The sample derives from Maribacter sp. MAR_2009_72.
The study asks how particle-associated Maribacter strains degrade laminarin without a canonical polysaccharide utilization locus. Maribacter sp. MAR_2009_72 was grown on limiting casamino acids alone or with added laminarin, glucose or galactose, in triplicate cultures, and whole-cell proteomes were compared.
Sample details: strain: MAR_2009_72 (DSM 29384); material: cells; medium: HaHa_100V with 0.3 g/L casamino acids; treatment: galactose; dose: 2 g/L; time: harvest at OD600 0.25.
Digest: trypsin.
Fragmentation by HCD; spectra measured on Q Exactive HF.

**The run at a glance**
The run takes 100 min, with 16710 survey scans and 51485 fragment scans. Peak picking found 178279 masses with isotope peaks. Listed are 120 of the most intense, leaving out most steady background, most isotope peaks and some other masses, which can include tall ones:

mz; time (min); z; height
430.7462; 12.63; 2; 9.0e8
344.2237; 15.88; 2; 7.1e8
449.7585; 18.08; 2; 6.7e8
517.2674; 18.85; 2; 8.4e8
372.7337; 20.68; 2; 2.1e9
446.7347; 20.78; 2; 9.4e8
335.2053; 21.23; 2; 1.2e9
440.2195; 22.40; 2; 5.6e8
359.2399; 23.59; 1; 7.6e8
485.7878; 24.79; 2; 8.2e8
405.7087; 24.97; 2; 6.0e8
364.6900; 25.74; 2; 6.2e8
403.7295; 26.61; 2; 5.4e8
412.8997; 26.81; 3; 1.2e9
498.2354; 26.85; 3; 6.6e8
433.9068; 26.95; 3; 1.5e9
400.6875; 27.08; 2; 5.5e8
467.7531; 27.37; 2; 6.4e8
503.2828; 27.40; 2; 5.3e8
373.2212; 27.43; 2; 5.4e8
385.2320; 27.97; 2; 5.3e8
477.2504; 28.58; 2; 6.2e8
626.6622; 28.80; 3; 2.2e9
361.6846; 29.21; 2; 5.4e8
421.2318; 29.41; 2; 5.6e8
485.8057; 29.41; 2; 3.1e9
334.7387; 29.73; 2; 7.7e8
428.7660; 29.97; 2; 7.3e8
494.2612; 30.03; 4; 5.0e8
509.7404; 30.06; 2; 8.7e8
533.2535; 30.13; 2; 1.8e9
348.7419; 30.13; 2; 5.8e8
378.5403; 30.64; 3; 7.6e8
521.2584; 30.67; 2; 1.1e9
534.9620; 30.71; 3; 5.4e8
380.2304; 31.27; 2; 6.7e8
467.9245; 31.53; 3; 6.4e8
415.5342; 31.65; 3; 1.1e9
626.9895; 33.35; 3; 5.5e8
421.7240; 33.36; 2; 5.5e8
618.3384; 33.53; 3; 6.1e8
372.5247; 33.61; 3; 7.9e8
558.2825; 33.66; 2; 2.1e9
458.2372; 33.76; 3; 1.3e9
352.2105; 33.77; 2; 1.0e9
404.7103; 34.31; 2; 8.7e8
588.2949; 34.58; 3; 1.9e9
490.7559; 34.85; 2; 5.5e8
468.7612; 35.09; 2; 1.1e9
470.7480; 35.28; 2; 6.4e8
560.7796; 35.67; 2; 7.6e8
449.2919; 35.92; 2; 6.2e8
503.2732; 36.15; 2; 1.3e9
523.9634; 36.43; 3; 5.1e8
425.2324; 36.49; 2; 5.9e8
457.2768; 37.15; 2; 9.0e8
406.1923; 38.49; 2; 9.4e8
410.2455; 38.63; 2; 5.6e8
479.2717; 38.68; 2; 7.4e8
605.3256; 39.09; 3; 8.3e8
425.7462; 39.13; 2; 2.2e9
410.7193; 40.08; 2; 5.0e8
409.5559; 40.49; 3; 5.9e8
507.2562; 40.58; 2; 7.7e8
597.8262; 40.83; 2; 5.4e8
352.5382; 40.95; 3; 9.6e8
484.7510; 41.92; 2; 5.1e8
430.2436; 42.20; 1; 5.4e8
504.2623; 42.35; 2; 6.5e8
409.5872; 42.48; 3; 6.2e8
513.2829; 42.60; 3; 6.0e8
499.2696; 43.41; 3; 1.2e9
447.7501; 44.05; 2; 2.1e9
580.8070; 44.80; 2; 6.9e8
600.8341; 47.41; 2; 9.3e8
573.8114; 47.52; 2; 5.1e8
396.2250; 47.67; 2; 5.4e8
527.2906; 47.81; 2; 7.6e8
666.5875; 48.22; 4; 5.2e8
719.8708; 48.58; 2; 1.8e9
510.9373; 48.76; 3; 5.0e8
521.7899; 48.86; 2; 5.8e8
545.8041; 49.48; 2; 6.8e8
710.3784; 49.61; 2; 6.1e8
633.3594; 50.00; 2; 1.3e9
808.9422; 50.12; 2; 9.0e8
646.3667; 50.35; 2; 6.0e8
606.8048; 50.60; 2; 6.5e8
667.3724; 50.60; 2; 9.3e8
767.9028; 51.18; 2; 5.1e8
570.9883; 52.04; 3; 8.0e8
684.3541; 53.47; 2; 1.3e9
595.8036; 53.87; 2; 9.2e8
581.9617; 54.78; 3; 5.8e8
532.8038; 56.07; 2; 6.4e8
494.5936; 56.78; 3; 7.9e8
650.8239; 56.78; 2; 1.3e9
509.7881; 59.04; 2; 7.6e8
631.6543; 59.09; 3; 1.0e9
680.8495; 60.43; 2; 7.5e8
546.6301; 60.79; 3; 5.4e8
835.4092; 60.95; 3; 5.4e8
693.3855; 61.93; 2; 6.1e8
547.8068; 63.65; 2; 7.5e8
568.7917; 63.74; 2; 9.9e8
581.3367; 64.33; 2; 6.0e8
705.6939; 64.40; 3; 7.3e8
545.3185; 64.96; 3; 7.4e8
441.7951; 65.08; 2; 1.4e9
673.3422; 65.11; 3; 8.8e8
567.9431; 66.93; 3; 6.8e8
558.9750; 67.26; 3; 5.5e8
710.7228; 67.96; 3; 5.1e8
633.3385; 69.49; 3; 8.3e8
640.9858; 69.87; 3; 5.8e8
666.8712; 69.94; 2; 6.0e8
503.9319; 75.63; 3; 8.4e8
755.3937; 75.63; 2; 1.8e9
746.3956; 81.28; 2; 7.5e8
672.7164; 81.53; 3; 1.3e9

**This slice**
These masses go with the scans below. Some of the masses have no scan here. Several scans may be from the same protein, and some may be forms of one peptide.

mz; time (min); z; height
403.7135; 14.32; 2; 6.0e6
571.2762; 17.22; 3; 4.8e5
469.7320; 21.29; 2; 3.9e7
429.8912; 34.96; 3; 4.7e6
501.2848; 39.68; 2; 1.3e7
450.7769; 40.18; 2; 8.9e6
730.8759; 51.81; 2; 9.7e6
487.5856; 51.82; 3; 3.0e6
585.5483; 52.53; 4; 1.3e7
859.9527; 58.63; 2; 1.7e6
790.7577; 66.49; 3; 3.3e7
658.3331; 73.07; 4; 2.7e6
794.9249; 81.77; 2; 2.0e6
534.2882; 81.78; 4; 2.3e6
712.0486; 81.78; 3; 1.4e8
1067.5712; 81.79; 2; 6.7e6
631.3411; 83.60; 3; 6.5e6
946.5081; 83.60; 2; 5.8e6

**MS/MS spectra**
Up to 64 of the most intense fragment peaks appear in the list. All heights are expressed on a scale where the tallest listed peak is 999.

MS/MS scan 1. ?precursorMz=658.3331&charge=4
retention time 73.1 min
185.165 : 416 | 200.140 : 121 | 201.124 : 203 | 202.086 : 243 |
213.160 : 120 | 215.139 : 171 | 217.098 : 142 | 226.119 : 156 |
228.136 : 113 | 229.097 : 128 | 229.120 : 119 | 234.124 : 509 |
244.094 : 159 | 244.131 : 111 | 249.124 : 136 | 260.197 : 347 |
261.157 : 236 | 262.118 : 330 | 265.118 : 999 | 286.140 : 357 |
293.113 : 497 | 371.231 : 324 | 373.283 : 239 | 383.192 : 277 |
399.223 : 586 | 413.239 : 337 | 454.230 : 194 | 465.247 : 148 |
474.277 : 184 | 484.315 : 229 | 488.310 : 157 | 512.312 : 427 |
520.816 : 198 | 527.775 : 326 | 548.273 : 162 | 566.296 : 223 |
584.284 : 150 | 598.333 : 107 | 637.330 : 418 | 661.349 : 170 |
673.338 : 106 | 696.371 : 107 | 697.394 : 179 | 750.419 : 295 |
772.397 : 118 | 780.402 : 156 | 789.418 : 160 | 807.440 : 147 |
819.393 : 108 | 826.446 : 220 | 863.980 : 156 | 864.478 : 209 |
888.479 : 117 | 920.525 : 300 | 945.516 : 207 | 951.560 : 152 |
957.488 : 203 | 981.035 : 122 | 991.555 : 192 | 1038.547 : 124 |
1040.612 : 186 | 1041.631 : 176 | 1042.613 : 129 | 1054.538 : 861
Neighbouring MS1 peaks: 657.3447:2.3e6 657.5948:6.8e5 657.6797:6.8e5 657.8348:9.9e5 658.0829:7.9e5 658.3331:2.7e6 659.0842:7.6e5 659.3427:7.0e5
Fragment matches:
y2-NH3	244.13
y2	261.16
a2	265.12
b2	293.11
int. KLE	371.23
y4	465.25
y5	566.30
y6	637.33
y7	750.42
y15 2+	807.44
b13 2+	819.39
y16 2+	863.98
y16 2+ M+1	864.48
y9	920.53
y17 2+	945.52
y18 2+	981.04
y10	991.56
Top hit: YEFNNAYLDKLEHAGLIATGFNK selected as M+2 - 85%; alternatively YEFNN[Deamidated]AYLDKLEHAGLIATGFNK selected as M+1 - 10%
Either deamidation, or the instrument picked a heavier isotope.

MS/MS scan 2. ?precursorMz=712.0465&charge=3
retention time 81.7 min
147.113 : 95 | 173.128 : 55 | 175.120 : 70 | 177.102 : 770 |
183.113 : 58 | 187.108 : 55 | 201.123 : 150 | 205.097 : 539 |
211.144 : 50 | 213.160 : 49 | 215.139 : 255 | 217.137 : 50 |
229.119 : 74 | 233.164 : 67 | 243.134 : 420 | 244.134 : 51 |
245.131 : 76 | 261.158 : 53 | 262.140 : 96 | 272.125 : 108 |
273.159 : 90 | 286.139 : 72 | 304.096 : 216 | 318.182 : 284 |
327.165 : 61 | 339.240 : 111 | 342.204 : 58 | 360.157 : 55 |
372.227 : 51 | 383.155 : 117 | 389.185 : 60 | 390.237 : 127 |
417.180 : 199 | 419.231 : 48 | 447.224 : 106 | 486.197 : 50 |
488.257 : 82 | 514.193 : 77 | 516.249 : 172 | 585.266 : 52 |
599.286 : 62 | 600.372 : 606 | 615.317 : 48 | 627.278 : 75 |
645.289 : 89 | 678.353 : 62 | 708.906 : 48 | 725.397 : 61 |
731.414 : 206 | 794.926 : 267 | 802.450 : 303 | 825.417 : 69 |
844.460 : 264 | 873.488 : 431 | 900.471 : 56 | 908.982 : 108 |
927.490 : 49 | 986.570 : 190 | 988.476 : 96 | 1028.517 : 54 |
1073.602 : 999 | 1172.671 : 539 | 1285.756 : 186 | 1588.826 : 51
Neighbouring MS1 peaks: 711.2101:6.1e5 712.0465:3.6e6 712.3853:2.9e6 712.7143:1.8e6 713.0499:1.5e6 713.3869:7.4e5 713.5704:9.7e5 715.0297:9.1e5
Fragment matches:
y1	147.11
int. SL-CO	173.13
a2	177.10
int. SL-H2O	183.11
y3-NH3 2+	187.11
int. SL	201.12
b2	205.10
int. PI	211.14
int. LV	213.16
int. LE-CO	215.14
int. ML-CO	217.14
int. EV	229.12
int. FL-CO	233.16
int. LE	243.13
int. ML	245.13
int. FL	261.16
y2	262.14
int. VGD	272.13
int. EVG	286.14
int. GDM	304.10
b3	318.18
int. PIK	339.24
int. LEV	342.20
int. DML	360.16
y3-H2O	372.23
y3	390.24
int. GDML	417.18
a4	419.23
b4	447.22
y5	600.37
y13 2+	708.91
y6	731.41
y15 2+	794.93
y7	802.45
y16 2+	844.46
y8	873.49
y17-NH3 2+	900.47
y17 2+	908.98
y9	986.57
y10	1073.60
y11	1172.67
y12	1285.76
Top hit: GFLEVGDMLVSLAAMPIKDK - 99%
From: Pyruvate kinase (pyk, A0ABU7IQZ4, Maribacter cobaltidurans)

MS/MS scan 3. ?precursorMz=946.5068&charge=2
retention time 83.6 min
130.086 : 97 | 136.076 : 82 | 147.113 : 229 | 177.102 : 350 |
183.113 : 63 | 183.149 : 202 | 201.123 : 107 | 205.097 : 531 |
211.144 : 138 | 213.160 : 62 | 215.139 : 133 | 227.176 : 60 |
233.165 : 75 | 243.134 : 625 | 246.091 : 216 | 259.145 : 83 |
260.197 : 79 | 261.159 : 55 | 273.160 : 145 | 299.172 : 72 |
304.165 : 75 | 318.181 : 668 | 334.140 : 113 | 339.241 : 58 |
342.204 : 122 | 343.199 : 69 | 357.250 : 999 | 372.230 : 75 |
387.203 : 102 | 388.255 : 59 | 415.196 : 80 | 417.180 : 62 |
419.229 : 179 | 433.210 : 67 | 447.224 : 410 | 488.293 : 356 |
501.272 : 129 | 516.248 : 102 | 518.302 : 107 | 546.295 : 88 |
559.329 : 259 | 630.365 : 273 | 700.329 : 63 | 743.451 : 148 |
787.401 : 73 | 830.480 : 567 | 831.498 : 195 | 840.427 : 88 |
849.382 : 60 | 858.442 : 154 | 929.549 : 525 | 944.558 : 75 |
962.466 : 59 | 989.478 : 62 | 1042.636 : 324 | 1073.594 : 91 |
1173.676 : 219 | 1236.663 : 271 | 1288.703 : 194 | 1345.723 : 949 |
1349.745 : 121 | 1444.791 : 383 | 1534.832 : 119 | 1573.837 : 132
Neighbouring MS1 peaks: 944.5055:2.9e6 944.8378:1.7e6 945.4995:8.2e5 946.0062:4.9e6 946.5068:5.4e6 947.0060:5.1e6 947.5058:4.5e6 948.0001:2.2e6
Fragment matches:
y1-NH3	130.09
y1	147.11
a2	177.10
int. SL-H2O	183.11
int. PI-CO	183.15
int. SL	201.12
b2	205.10
int. PI	211.14
int. LV	213.16
int. LE-CO	215.14
int. FL-CO	233.17
int. LE	243.13
y2	260.20
int. FL	261.16
b3	318.18
y3-H2O	339.24
int. LEV	342.20
int. SLAA	343.20
y3	357.25
int. GDML	417.18
a4	419.23
b4	447.22
y4	488.29
a5	518.30
b5	546.30
y5	559.33
y6	630.37
b7-H2O	700.33
y7	743.45
y8	830.48
b8	849.38
y9	929.55
b9	962.47
y10	1042.64
y11	1173.68
y12	1288.70
y13	1345.72
y14	1444.79
y15	1573.84
Top hit: GFLEVGDMLVSLAAMPIK selected as M+1 - 99%
From: Pyruvate kinase (pyk, A0ABU7IQZ4, Maribacter cobaltidurans)

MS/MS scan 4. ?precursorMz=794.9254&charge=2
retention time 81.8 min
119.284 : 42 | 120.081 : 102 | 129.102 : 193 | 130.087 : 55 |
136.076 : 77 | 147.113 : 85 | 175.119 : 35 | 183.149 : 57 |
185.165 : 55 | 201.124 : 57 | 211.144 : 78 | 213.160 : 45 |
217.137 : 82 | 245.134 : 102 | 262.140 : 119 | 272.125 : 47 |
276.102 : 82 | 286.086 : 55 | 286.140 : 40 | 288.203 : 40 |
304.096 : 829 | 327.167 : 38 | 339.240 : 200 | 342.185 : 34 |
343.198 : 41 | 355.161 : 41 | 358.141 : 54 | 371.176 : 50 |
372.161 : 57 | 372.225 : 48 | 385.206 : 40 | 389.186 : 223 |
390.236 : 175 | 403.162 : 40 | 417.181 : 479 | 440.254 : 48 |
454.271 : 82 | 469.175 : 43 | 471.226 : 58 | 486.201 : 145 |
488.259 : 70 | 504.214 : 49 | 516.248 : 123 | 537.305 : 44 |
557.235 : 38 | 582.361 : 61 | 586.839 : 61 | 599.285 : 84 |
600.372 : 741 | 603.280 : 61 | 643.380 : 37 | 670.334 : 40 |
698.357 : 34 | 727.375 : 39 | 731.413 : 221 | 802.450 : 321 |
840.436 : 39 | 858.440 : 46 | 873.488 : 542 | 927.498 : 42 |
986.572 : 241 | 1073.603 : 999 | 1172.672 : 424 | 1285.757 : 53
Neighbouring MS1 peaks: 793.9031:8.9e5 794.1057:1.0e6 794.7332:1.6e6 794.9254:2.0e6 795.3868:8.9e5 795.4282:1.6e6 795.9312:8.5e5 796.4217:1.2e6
Compared with scan 2, the neutral mass is about 545.28 Da lighter. The peaks in common include that scan's y5, y6, y7, y8, y9, y10, y11 and y12.
Fragment matches:
y1-H2O	129.10
y1-NH3	130.09
y1	147.11
int. PI-CO	183.15
int. LV-CO	185.17
int. SL	201.12
int. PI	211.14
int. LV	213.16
int. ML-CO	217.14
int. ML	245.13
y2	262.14
a3	276.10
b3-H2O	286.09
b3	304.10
int. PIK	339.24
int. MPI	342.19
int. SLAA	343.20
int. AAMP	371.18
y3-H2O	372.23
a4	389.19
y3	390.24
b4	417.18
b5	516.25
y10 2+	537.31
y5-H2O	582.36
y11 2+	586.84
y5	600.37
b6	603.28
y12 2+	643.38
b7-H2O	698.36
y6	731.41
y7	802.45
b9-H2O	840.44
b9	858.44
y8	873.49
y9	986.57
y10	1073.60
y11	1172.67
y12	1285.76
Top hit: GDMLVSLAAMPIKDK - 99%
From: Pyruvate kinase (pyk, A0ABU7IQZ4, Maribacter cobaltidurans)

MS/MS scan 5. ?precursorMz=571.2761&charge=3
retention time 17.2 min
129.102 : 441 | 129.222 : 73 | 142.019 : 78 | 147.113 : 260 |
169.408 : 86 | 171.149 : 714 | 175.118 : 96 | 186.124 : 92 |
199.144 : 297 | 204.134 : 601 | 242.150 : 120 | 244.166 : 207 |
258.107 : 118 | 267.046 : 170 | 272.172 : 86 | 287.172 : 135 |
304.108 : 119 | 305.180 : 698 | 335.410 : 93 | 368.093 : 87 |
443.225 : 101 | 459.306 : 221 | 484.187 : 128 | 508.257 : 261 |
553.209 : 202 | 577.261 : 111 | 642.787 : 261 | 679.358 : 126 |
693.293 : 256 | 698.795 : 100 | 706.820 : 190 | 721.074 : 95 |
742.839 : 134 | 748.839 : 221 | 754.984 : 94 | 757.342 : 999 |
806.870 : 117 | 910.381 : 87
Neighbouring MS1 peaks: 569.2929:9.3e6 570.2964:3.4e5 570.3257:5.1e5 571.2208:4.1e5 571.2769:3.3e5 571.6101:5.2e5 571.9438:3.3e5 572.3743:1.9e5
Fragment matches: no assignments
Top hit: unidentified

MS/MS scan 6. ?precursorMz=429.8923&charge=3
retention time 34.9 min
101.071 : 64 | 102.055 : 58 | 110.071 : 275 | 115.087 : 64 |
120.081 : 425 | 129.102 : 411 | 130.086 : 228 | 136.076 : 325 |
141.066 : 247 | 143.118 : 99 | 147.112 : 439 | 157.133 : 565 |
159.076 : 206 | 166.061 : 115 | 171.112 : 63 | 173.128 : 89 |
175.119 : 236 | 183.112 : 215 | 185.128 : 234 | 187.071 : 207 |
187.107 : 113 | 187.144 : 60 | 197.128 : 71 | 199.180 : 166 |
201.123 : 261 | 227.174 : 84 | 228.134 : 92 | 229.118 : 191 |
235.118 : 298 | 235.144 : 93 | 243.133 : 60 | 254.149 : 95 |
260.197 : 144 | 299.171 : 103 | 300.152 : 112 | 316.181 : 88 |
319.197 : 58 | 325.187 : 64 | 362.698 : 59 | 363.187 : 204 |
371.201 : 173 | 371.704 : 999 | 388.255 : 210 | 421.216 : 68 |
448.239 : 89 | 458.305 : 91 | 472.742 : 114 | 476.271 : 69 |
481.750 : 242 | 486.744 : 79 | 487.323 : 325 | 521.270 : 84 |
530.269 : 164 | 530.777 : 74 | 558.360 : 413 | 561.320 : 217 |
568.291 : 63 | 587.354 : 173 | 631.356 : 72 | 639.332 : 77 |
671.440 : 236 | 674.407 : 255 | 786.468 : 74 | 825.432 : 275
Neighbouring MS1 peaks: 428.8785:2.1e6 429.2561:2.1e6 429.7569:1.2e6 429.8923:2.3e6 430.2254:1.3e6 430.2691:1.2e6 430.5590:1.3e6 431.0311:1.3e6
Fragment matches:
immonium E	102.06
immonium H	110.07
y1-H2O	129.10
y1-NH3	130.09
immonium Y	136.08
y1	147.11
a2	201.12
b2	229.12
y3	363.19
int. PHSV	421.22
y8-H2O 2+	472.74
y4	476.27
y8 2+	481.75
y9-H2O 2+	521.27
y5	639.33
y7	825.43
Top hit: LDPHSVYISEK - 99%
From: Carboxyl-terminal processing protease (SAMN05192545_3220, A0ABY0UW98, Maribacter dokdonensis)

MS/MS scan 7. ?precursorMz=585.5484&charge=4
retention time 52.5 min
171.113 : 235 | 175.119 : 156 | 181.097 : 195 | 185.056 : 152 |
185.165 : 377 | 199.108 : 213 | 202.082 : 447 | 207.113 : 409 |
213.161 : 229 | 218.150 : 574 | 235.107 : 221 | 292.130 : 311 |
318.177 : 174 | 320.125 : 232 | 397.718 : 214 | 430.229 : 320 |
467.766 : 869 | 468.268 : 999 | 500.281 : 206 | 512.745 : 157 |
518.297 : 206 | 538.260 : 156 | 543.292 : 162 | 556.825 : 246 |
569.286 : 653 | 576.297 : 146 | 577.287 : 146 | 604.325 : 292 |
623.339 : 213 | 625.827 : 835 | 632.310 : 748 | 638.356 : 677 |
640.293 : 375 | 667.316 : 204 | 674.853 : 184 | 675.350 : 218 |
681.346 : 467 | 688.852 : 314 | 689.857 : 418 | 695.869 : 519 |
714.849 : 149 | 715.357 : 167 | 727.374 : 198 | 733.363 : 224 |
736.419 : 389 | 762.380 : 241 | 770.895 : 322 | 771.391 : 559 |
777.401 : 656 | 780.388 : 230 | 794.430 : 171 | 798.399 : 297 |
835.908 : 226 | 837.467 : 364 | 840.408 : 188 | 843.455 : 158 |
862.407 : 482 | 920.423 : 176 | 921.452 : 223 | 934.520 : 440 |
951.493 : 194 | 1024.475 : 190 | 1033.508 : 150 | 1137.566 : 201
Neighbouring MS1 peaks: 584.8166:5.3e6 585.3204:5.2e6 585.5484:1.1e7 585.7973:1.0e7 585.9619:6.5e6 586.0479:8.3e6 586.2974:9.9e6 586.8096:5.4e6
Fragment matches:
y2	218.15
y7 2+	397.72
y4	430.23
y9 2+	512.75
int. YQIL	518.30
b7-H2O	538.26
y10 2+	569.29
y11 2+	625.83
y12-NH3 2+	681.35
y12 2+	689.86
y13-H2O 2+	762.38
y13 2+	771.39
y7-NH3	777.40
b9-H2O	780.39
y7	794.43
b9	798.40
y14 2+	835.91
y9	1024.48
y10	1137.57
Top hit: GPGSSIGLEYQILDDARHPDAK - 90%

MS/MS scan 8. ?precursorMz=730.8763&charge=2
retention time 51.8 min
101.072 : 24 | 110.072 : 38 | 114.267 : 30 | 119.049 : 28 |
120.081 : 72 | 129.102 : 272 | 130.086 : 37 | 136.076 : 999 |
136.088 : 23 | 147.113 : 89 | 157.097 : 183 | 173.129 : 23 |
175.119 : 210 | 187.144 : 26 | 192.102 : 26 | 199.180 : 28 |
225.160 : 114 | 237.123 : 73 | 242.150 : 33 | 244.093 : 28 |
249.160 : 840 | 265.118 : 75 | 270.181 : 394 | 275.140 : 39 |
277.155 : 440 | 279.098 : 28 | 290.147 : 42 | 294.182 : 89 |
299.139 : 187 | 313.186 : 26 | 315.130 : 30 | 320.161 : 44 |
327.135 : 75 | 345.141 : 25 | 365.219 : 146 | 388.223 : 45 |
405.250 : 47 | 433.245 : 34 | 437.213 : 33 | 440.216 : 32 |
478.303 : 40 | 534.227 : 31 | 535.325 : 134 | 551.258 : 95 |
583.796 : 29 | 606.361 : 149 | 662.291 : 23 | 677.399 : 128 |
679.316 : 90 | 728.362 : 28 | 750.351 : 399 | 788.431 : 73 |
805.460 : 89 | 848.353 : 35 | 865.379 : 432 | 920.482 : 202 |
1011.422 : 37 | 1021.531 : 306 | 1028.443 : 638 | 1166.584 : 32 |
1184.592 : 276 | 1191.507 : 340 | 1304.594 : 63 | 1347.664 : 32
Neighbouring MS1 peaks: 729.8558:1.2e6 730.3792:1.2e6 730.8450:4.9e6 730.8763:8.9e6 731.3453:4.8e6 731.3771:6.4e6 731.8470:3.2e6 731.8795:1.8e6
Fragment matches:
immonium Q	101.07
immonium F	120.08
y1-H2O	129.10
y1-NH3	130.09
immonium Y	136.08
y1	147.11
int. YT-CO	237.12
int. AGI	242.15
int. DQ	244.09
a2	249.16
int. YT	265.12
b2	277.16
y2	294.18
int. YY-CO	299.14
int. AAGI	313.19
int. DQA	315.13
int. YY	327.14
int. TDQ	345.14
y3	365.22
b3	440.22
y4	478.30
y5	535.33
y11-H2O 2+	583.80
y6	606.36
y7	677.40
y8-NH3	788.43
y8	805.46
y9	920.48
y10	1021.53
y11-H2O	1166.58
y11	1184.59
y12	1347.66
Top hit: IYYTDQAAGIAFK - 99%
Probable co-eluting peptide: GVLYYDAQNFDR, 2+, precursor 730.84. Ions: b2 157.10, y1 175.12, b3 270.18, y2 290.15, b4 433.25, y3 437.21, y4 551.26, y5 679.32, y6 750.35, y7 865.38, y8 1028.44, y9 1191.51, y10 1304.59

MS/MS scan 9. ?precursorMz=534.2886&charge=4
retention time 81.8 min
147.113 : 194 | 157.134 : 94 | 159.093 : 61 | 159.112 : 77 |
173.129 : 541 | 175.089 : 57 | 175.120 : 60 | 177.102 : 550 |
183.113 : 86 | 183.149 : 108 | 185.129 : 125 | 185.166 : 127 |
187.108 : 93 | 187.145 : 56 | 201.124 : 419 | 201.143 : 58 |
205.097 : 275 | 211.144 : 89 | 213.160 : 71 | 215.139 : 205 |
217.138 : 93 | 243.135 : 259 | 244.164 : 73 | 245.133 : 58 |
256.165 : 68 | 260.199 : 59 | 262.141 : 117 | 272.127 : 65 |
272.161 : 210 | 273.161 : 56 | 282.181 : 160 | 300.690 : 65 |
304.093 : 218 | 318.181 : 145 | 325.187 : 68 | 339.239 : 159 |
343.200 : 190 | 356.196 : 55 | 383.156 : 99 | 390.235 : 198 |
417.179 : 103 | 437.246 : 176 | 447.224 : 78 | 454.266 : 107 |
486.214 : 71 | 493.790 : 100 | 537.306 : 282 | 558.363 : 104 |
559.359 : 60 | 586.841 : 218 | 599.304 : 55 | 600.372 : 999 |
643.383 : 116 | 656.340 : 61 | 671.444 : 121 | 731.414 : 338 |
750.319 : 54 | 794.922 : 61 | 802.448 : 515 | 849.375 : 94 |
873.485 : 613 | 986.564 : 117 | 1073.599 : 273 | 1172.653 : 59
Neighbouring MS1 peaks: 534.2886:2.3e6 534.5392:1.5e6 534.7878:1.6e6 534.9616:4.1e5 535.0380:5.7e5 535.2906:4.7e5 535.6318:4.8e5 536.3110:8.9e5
The same neutral mass as scan 2, in a different charge state and at about the same time. Shared peaks include scan 2's y3, y5, y6, y7, y8, y9, y10 and y15 2+.
Fragment matches:
y1	147.11
int. LA-CO	157.13
int. SL-CO	173.13
a2	177.10
int. SL-H2O	183.11
int. PI-CO	183.15
int. LA	185.13
int. LV-CO	185.17
y3-NH3 2+	187.11
int. SL	201.12
b2	205.10
int. PI	211.14
int. LV	213.16
int. LE-CO	215.14
int. ML-CO	217.14
int. LE	243.14
int. ML	245.13
int. LAA	256.17
y2	262.14
int. SLA	272.16
y5 2+	300.69
b3	318.18
int. PIK	339.24
int. SLAA	343.20
y3	390.24
int. GDML	417.18
y8 2+	437.25
b4	447.22
int. PIKD	454.27
y9 2+	493.79
y10 2+	537.31
y11 2+	586.84
y5	600.37
y12 2+	643.38
y6	731.41
y15 2+	794.92
y7	802.45
b8	849.38
y8	873.49
y9	986.56
y10	1073.60
Top hit: GFLEVGDMLVSLAAMPIKDK - 99%
From: Pyruvate kinase (pyk, A0ABU7IQZ4, Maribacter cobaltidurans)

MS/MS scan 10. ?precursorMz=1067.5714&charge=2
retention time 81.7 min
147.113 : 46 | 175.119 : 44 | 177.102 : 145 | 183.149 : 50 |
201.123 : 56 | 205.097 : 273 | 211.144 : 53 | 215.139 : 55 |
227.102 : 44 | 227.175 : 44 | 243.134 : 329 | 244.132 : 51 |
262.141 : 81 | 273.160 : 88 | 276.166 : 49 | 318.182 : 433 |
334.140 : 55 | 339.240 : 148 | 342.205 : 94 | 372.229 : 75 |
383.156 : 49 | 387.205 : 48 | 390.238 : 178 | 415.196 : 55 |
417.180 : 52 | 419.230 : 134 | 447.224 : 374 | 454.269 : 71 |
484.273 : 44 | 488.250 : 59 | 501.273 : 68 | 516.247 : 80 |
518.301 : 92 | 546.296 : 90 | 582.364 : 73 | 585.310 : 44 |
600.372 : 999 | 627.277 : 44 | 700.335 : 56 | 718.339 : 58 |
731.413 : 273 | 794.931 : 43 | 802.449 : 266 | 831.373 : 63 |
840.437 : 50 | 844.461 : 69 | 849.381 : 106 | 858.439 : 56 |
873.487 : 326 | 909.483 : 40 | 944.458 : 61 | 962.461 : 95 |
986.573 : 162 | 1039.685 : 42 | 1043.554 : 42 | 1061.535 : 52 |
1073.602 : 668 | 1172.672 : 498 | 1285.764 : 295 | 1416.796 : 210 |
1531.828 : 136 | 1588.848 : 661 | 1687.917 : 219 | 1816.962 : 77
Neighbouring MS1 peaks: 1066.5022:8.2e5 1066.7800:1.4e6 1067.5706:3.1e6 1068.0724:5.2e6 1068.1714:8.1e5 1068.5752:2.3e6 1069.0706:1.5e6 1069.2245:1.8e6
Same neutral mass as scan 9, at another charge and at about the same time. Shared peaks include scan 9's y3, y5, y6, y7, y8, y9, y10 and y15 2+.
Fragment matches:
y1	147.11
a2	177.10
int. PI-CO	183.15
int. SL	201.12
b2	205.10
int. PI	211.14
int. LE-CO	215.14
int. LE	243.13
y2-H2O	244.13
y2	262.14
b3	318.18
int. PIK	339.24
int. LEV	342.21
y3-H2O	372.23
int. LAAM	387.21
y3	390.24
int. GDML	417.18
a4	419.23
b4	447.22
int. PIKD	454.27
a5	518.30
b5	546.30
y5-H2O	582.36
b6-H2O	585.31
y5	600.37
b7-H2O	700.34
b7	718.34
y6	731.41
y15 2+	794.93
y7	802.45
b8-H2O	831.37
y16 2+	844.46
b8	849.38
y8	873.49
b9-H2O	944.46
b9	962.46
y9	986.57
b10	1061.54
y10	1073.60
y11	1172.67
y12	1285.76
y13	1416.80
y14	1531.83
y15	1588.85
y16	1687.92
y17	1816.96
Top hit: GFLEVGDMLVSLAAMPIKDK - 99%
From: Pyruvate kinase (pyk, A0ABU7IQZ4, Maribacter cobaltidurans)

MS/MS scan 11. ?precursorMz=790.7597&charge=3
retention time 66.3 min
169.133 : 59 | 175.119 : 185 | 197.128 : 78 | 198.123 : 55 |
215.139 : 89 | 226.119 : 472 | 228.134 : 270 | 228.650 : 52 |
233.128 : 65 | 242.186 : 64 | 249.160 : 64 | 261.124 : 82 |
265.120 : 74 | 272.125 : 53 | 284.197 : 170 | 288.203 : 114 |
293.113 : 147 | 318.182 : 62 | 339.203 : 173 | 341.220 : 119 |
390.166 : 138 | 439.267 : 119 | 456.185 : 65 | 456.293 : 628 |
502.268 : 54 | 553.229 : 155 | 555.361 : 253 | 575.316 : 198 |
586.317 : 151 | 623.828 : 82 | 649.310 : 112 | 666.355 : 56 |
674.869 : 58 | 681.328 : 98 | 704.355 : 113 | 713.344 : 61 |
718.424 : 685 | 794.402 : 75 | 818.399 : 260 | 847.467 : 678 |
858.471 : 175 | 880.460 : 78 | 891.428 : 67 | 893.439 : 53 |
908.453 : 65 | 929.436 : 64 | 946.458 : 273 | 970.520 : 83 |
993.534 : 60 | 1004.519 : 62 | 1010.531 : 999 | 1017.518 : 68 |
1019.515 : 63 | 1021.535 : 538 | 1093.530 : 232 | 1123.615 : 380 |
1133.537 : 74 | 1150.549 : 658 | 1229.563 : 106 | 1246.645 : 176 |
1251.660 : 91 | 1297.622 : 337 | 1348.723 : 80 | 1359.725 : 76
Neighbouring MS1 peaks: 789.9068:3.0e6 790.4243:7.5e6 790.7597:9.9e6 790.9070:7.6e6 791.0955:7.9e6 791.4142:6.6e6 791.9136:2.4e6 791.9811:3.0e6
Fragment matches:
int. VP-CO	169.13
y1	175.12
int. VP	197.13
int. PQ-CO	198.12
int. PQ	226.12
b2	228.13
y4 2+	228.65
int. PY-CO	233.13
int. LK	242.19
int. PY	261.12
int. YE-CO	265.12
y2	288.20
int. YE	293.11
int. PQL	339.20
b3	341.22
int. PYE	390.17
y4-NH3	439.27
y4	456.29
b8-H2O 2+	502.27
int. PYEY	553.23
y5	555.36
b10 2+	623.83
y11-NH3 2+	666.36
y11 2+	674.87
y6	718.42
y7	847.47
b7	858.47
y14-H2O 2+	893.44
a8	993.53
y8	1010.53
b8	1021.54
y9	1123.62
b10	1246.65
y11	1348.72
b11	1359.73
Top hit: INLKPYEYPQLYEYVPAIR selected as M+1 - 99%

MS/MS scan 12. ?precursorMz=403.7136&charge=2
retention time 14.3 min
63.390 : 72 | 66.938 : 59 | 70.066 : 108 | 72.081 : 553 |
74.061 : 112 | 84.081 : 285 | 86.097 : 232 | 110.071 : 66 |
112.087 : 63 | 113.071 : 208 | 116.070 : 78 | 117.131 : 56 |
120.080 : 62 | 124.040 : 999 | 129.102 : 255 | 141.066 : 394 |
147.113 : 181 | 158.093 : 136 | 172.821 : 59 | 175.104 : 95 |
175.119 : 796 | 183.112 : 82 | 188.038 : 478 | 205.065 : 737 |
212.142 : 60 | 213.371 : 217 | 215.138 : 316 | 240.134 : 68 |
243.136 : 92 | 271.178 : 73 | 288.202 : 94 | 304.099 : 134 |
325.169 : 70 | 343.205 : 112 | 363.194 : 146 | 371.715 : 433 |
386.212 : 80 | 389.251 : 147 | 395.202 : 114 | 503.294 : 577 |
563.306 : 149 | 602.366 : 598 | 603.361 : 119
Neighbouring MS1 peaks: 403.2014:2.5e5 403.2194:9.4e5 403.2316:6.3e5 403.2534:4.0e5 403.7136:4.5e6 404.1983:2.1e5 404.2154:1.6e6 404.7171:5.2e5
Fragment matches:
immonium V	72.08
immonium T	74.06
immonium L/I	86.10
immonium R-NH3	112.09
b2-CH4SO	141.07
y1-NH3	158.09
y1	175.12
b2	205.07
int. TL	215.14
b3-CH4SO	240.13
y2-NH3	271.18
y2	288.20
p-CH4SO 2+	371.72
y3	389.25
p-NH3 2+	395.20
y4	503.29
y5	602.37
Top hit: GM[Oxidation]VNTLR - 99%
From: Pyruvate kinase (pyk, A0ABU7IQZ4, Maribacter cobaltidurans)

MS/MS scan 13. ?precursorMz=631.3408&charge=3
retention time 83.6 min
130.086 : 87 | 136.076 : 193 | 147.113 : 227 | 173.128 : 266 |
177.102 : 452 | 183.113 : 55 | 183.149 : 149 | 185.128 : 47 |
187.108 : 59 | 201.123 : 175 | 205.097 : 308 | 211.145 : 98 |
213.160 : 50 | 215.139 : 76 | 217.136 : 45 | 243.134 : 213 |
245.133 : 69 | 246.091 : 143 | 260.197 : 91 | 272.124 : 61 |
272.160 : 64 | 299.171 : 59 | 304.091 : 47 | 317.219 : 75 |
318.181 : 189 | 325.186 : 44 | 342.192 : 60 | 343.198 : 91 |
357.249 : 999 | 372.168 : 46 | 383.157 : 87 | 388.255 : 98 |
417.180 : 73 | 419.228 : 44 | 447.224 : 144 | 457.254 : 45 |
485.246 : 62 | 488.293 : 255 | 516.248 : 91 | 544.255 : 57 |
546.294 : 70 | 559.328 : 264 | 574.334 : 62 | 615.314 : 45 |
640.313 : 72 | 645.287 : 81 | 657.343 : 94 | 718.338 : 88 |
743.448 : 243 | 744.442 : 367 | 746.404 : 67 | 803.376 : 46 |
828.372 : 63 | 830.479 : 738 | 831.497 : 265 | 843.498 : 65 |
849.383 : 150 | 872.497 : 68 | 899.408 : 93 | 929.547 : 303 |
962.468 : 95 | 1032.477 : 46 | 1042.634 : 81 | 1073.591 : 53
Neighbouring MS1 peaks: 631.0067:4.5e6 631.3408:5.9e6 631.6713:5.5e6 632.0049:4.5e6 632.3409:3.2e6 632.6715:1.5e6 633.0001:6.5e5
Fragment matches:
y1-NH3	130.09
y1	147.11
int. SL-CO	173.13
a2	177.10
int. SL-H2O	183.11
int. PI-CO	183.15
int. LA	185.13
int. VS	187.11
int. SL	201.12
b2	205.10
int. PI	211.15
int. LV	213.16
int. LE-CO	215.14
int. ML-CO	217.14
int. LE	243.13
int. ML	245.13
y2	260.20
int. VGD	272.12
int. SLA	272.16
b3	318.18
int. SLAA	343.20
y3	357.25
int. GDML	417.18
a4	419.23
b4	447.22
y4	488.29
b5	546.29
y5	559.33
b7	718.34
y7	743.45
y8	830.48
b8	849.38
y9	929.55
b9	962.47
y10	1042.63
Top hit: GFLEVGDMLVSLAAMPIK selected as M+1 - 99%
From: Pyruvate kinase (pyk, A0ABU7IQZ4, Maribacter cobaltidurans)

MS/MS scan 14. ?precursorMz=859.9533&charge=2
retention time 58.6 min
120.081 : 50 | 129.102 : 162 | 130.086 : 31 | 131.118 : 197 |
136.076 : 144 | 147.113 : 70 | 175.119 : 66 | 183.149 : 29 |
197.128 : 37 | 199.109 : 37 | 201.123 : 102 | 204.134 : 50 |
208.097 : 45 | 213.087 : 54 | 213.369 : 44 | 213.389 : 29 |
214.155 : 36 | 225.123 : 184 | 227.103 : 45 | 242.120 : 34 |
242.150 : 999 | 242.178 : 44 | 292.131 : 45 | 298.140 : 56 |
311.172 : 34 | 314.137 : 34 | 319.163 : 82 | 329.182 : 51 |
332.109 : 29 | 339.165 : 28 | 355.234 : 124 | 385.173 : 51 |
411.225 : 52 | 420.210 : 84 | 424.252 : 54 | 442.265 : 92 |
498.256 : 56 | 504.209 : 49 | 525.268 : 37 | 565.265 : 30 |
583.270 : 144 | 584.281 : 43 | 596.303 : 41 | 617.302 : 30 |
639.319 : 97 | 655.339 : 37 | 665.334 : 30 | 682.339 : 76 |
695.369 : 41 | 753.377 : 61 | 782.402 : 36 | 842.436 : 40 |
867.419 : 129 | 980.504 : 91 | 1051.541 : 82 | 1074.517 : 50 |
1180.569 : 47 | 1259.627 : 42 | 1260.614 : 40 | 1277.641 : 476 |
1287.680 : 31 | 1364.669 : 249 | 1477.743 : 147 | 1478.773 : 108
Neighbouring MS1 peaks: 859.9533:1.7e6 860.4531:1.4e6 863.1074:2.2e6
Fragment matches: no assignments
Top hit: no reliable match

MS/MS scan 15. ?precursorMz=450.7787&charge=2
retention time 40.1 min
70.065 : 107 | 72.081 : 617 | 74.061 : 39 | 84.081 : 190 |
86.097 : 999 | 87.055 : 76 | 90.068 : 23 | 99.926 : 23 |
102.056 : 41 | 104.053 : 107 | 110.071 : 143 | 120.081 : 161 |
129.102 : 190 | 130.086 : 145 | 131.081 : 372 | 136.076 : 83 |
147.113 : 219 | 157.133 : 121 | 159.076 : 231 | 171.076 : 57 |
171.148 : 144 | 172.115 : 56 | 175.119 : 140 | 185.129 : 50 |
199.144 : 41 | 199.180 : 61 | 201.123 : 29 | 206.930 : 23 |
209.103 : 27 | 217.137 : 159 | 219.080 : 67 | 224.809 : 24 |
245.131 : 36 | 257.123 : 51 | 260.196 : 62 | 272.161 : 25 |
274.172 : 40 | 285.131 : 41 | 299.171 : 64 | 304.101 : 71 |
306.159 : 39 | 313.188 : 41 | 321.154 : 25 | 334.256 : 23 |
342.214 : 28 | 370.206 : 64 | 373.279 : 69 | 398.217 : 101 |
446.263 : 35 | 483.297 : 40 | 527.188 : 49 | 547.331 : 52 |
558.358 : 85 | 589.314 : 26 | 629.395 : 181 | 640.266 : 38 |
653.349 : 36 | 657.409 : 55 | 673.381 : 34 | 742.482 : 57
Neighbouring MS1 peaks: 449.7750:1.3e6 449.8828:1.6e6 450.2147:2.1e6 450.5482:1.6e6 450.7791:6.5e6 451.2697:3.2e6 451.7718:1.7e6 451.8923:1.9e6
Fragment matches:
immonium K-NH3	84.08
immonium L/I	86.10
immonium N	87.06
y1-H2O	129.10
y1-NH3	130.09
a2	131.08
y1	147.11
b2	159.08
int. ANA	257.12
y2	260.20
b3	272.16
int. LAN	299.17
int. ALAN	370.21
y3	373.28
y5	558.36
y6	629.40
y7	742.48
Top hit: SALANALLK - 99%

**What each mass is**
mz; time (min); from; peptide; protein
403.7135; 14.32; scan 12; GM[Oxidation]VNTLR; pyk
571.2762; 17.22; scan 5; unassigned; -
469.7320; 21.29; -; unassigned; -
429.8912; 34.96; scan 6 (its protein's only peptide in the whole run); LDPHSVYISEK; Carboxyl-terminal processing protease (A0ABY0UW98) (rests on one peptide)
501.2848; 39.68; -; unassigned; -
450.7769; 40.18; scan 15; SALANALLK; -
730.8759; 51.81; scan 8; IYYTDQAAGIAFK; -
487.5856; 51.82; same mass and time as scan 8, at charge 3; IYYTDQAAGIAFK; -
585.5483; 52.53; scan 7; GPGSSIGLEYQILDDARHPDAK; -
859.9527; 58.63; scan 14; unassigned; -
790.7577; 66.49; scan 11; INLKPYEYPQLYEYVPAIR selected as M+1; -
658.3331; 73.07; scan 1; YEFNNAYLDKLEHAGLIATGFNK selected as M+2; -
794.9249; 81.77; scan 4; GDMLVSLAAMPIKDK; pyk
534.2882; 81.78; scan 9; GFLEVGDMLVSLAAMPIKDK; pyk
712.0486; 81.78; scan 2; GFLEVGDMLVSLAAMPIKDK; pyk
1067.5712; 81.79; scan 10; GFLEVGDMLVSLAAMPIKDK; pyk
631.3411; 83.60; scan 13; GFLEVGDMLVSLAAMPIK selected as M+1; pyk
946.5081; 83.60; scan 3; GFLEVGDMLVSLAAMPIK selected as M+1; pyk

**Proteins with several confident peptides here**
- Scans 2, 3, 4, 9, 10, 12 and 13: 4 peptides of Pyruvate kinase (pyk, A0ABU7IQZ4, Maribacter cobaltidurans). These scans cover residues 445-471 of its 480 residues.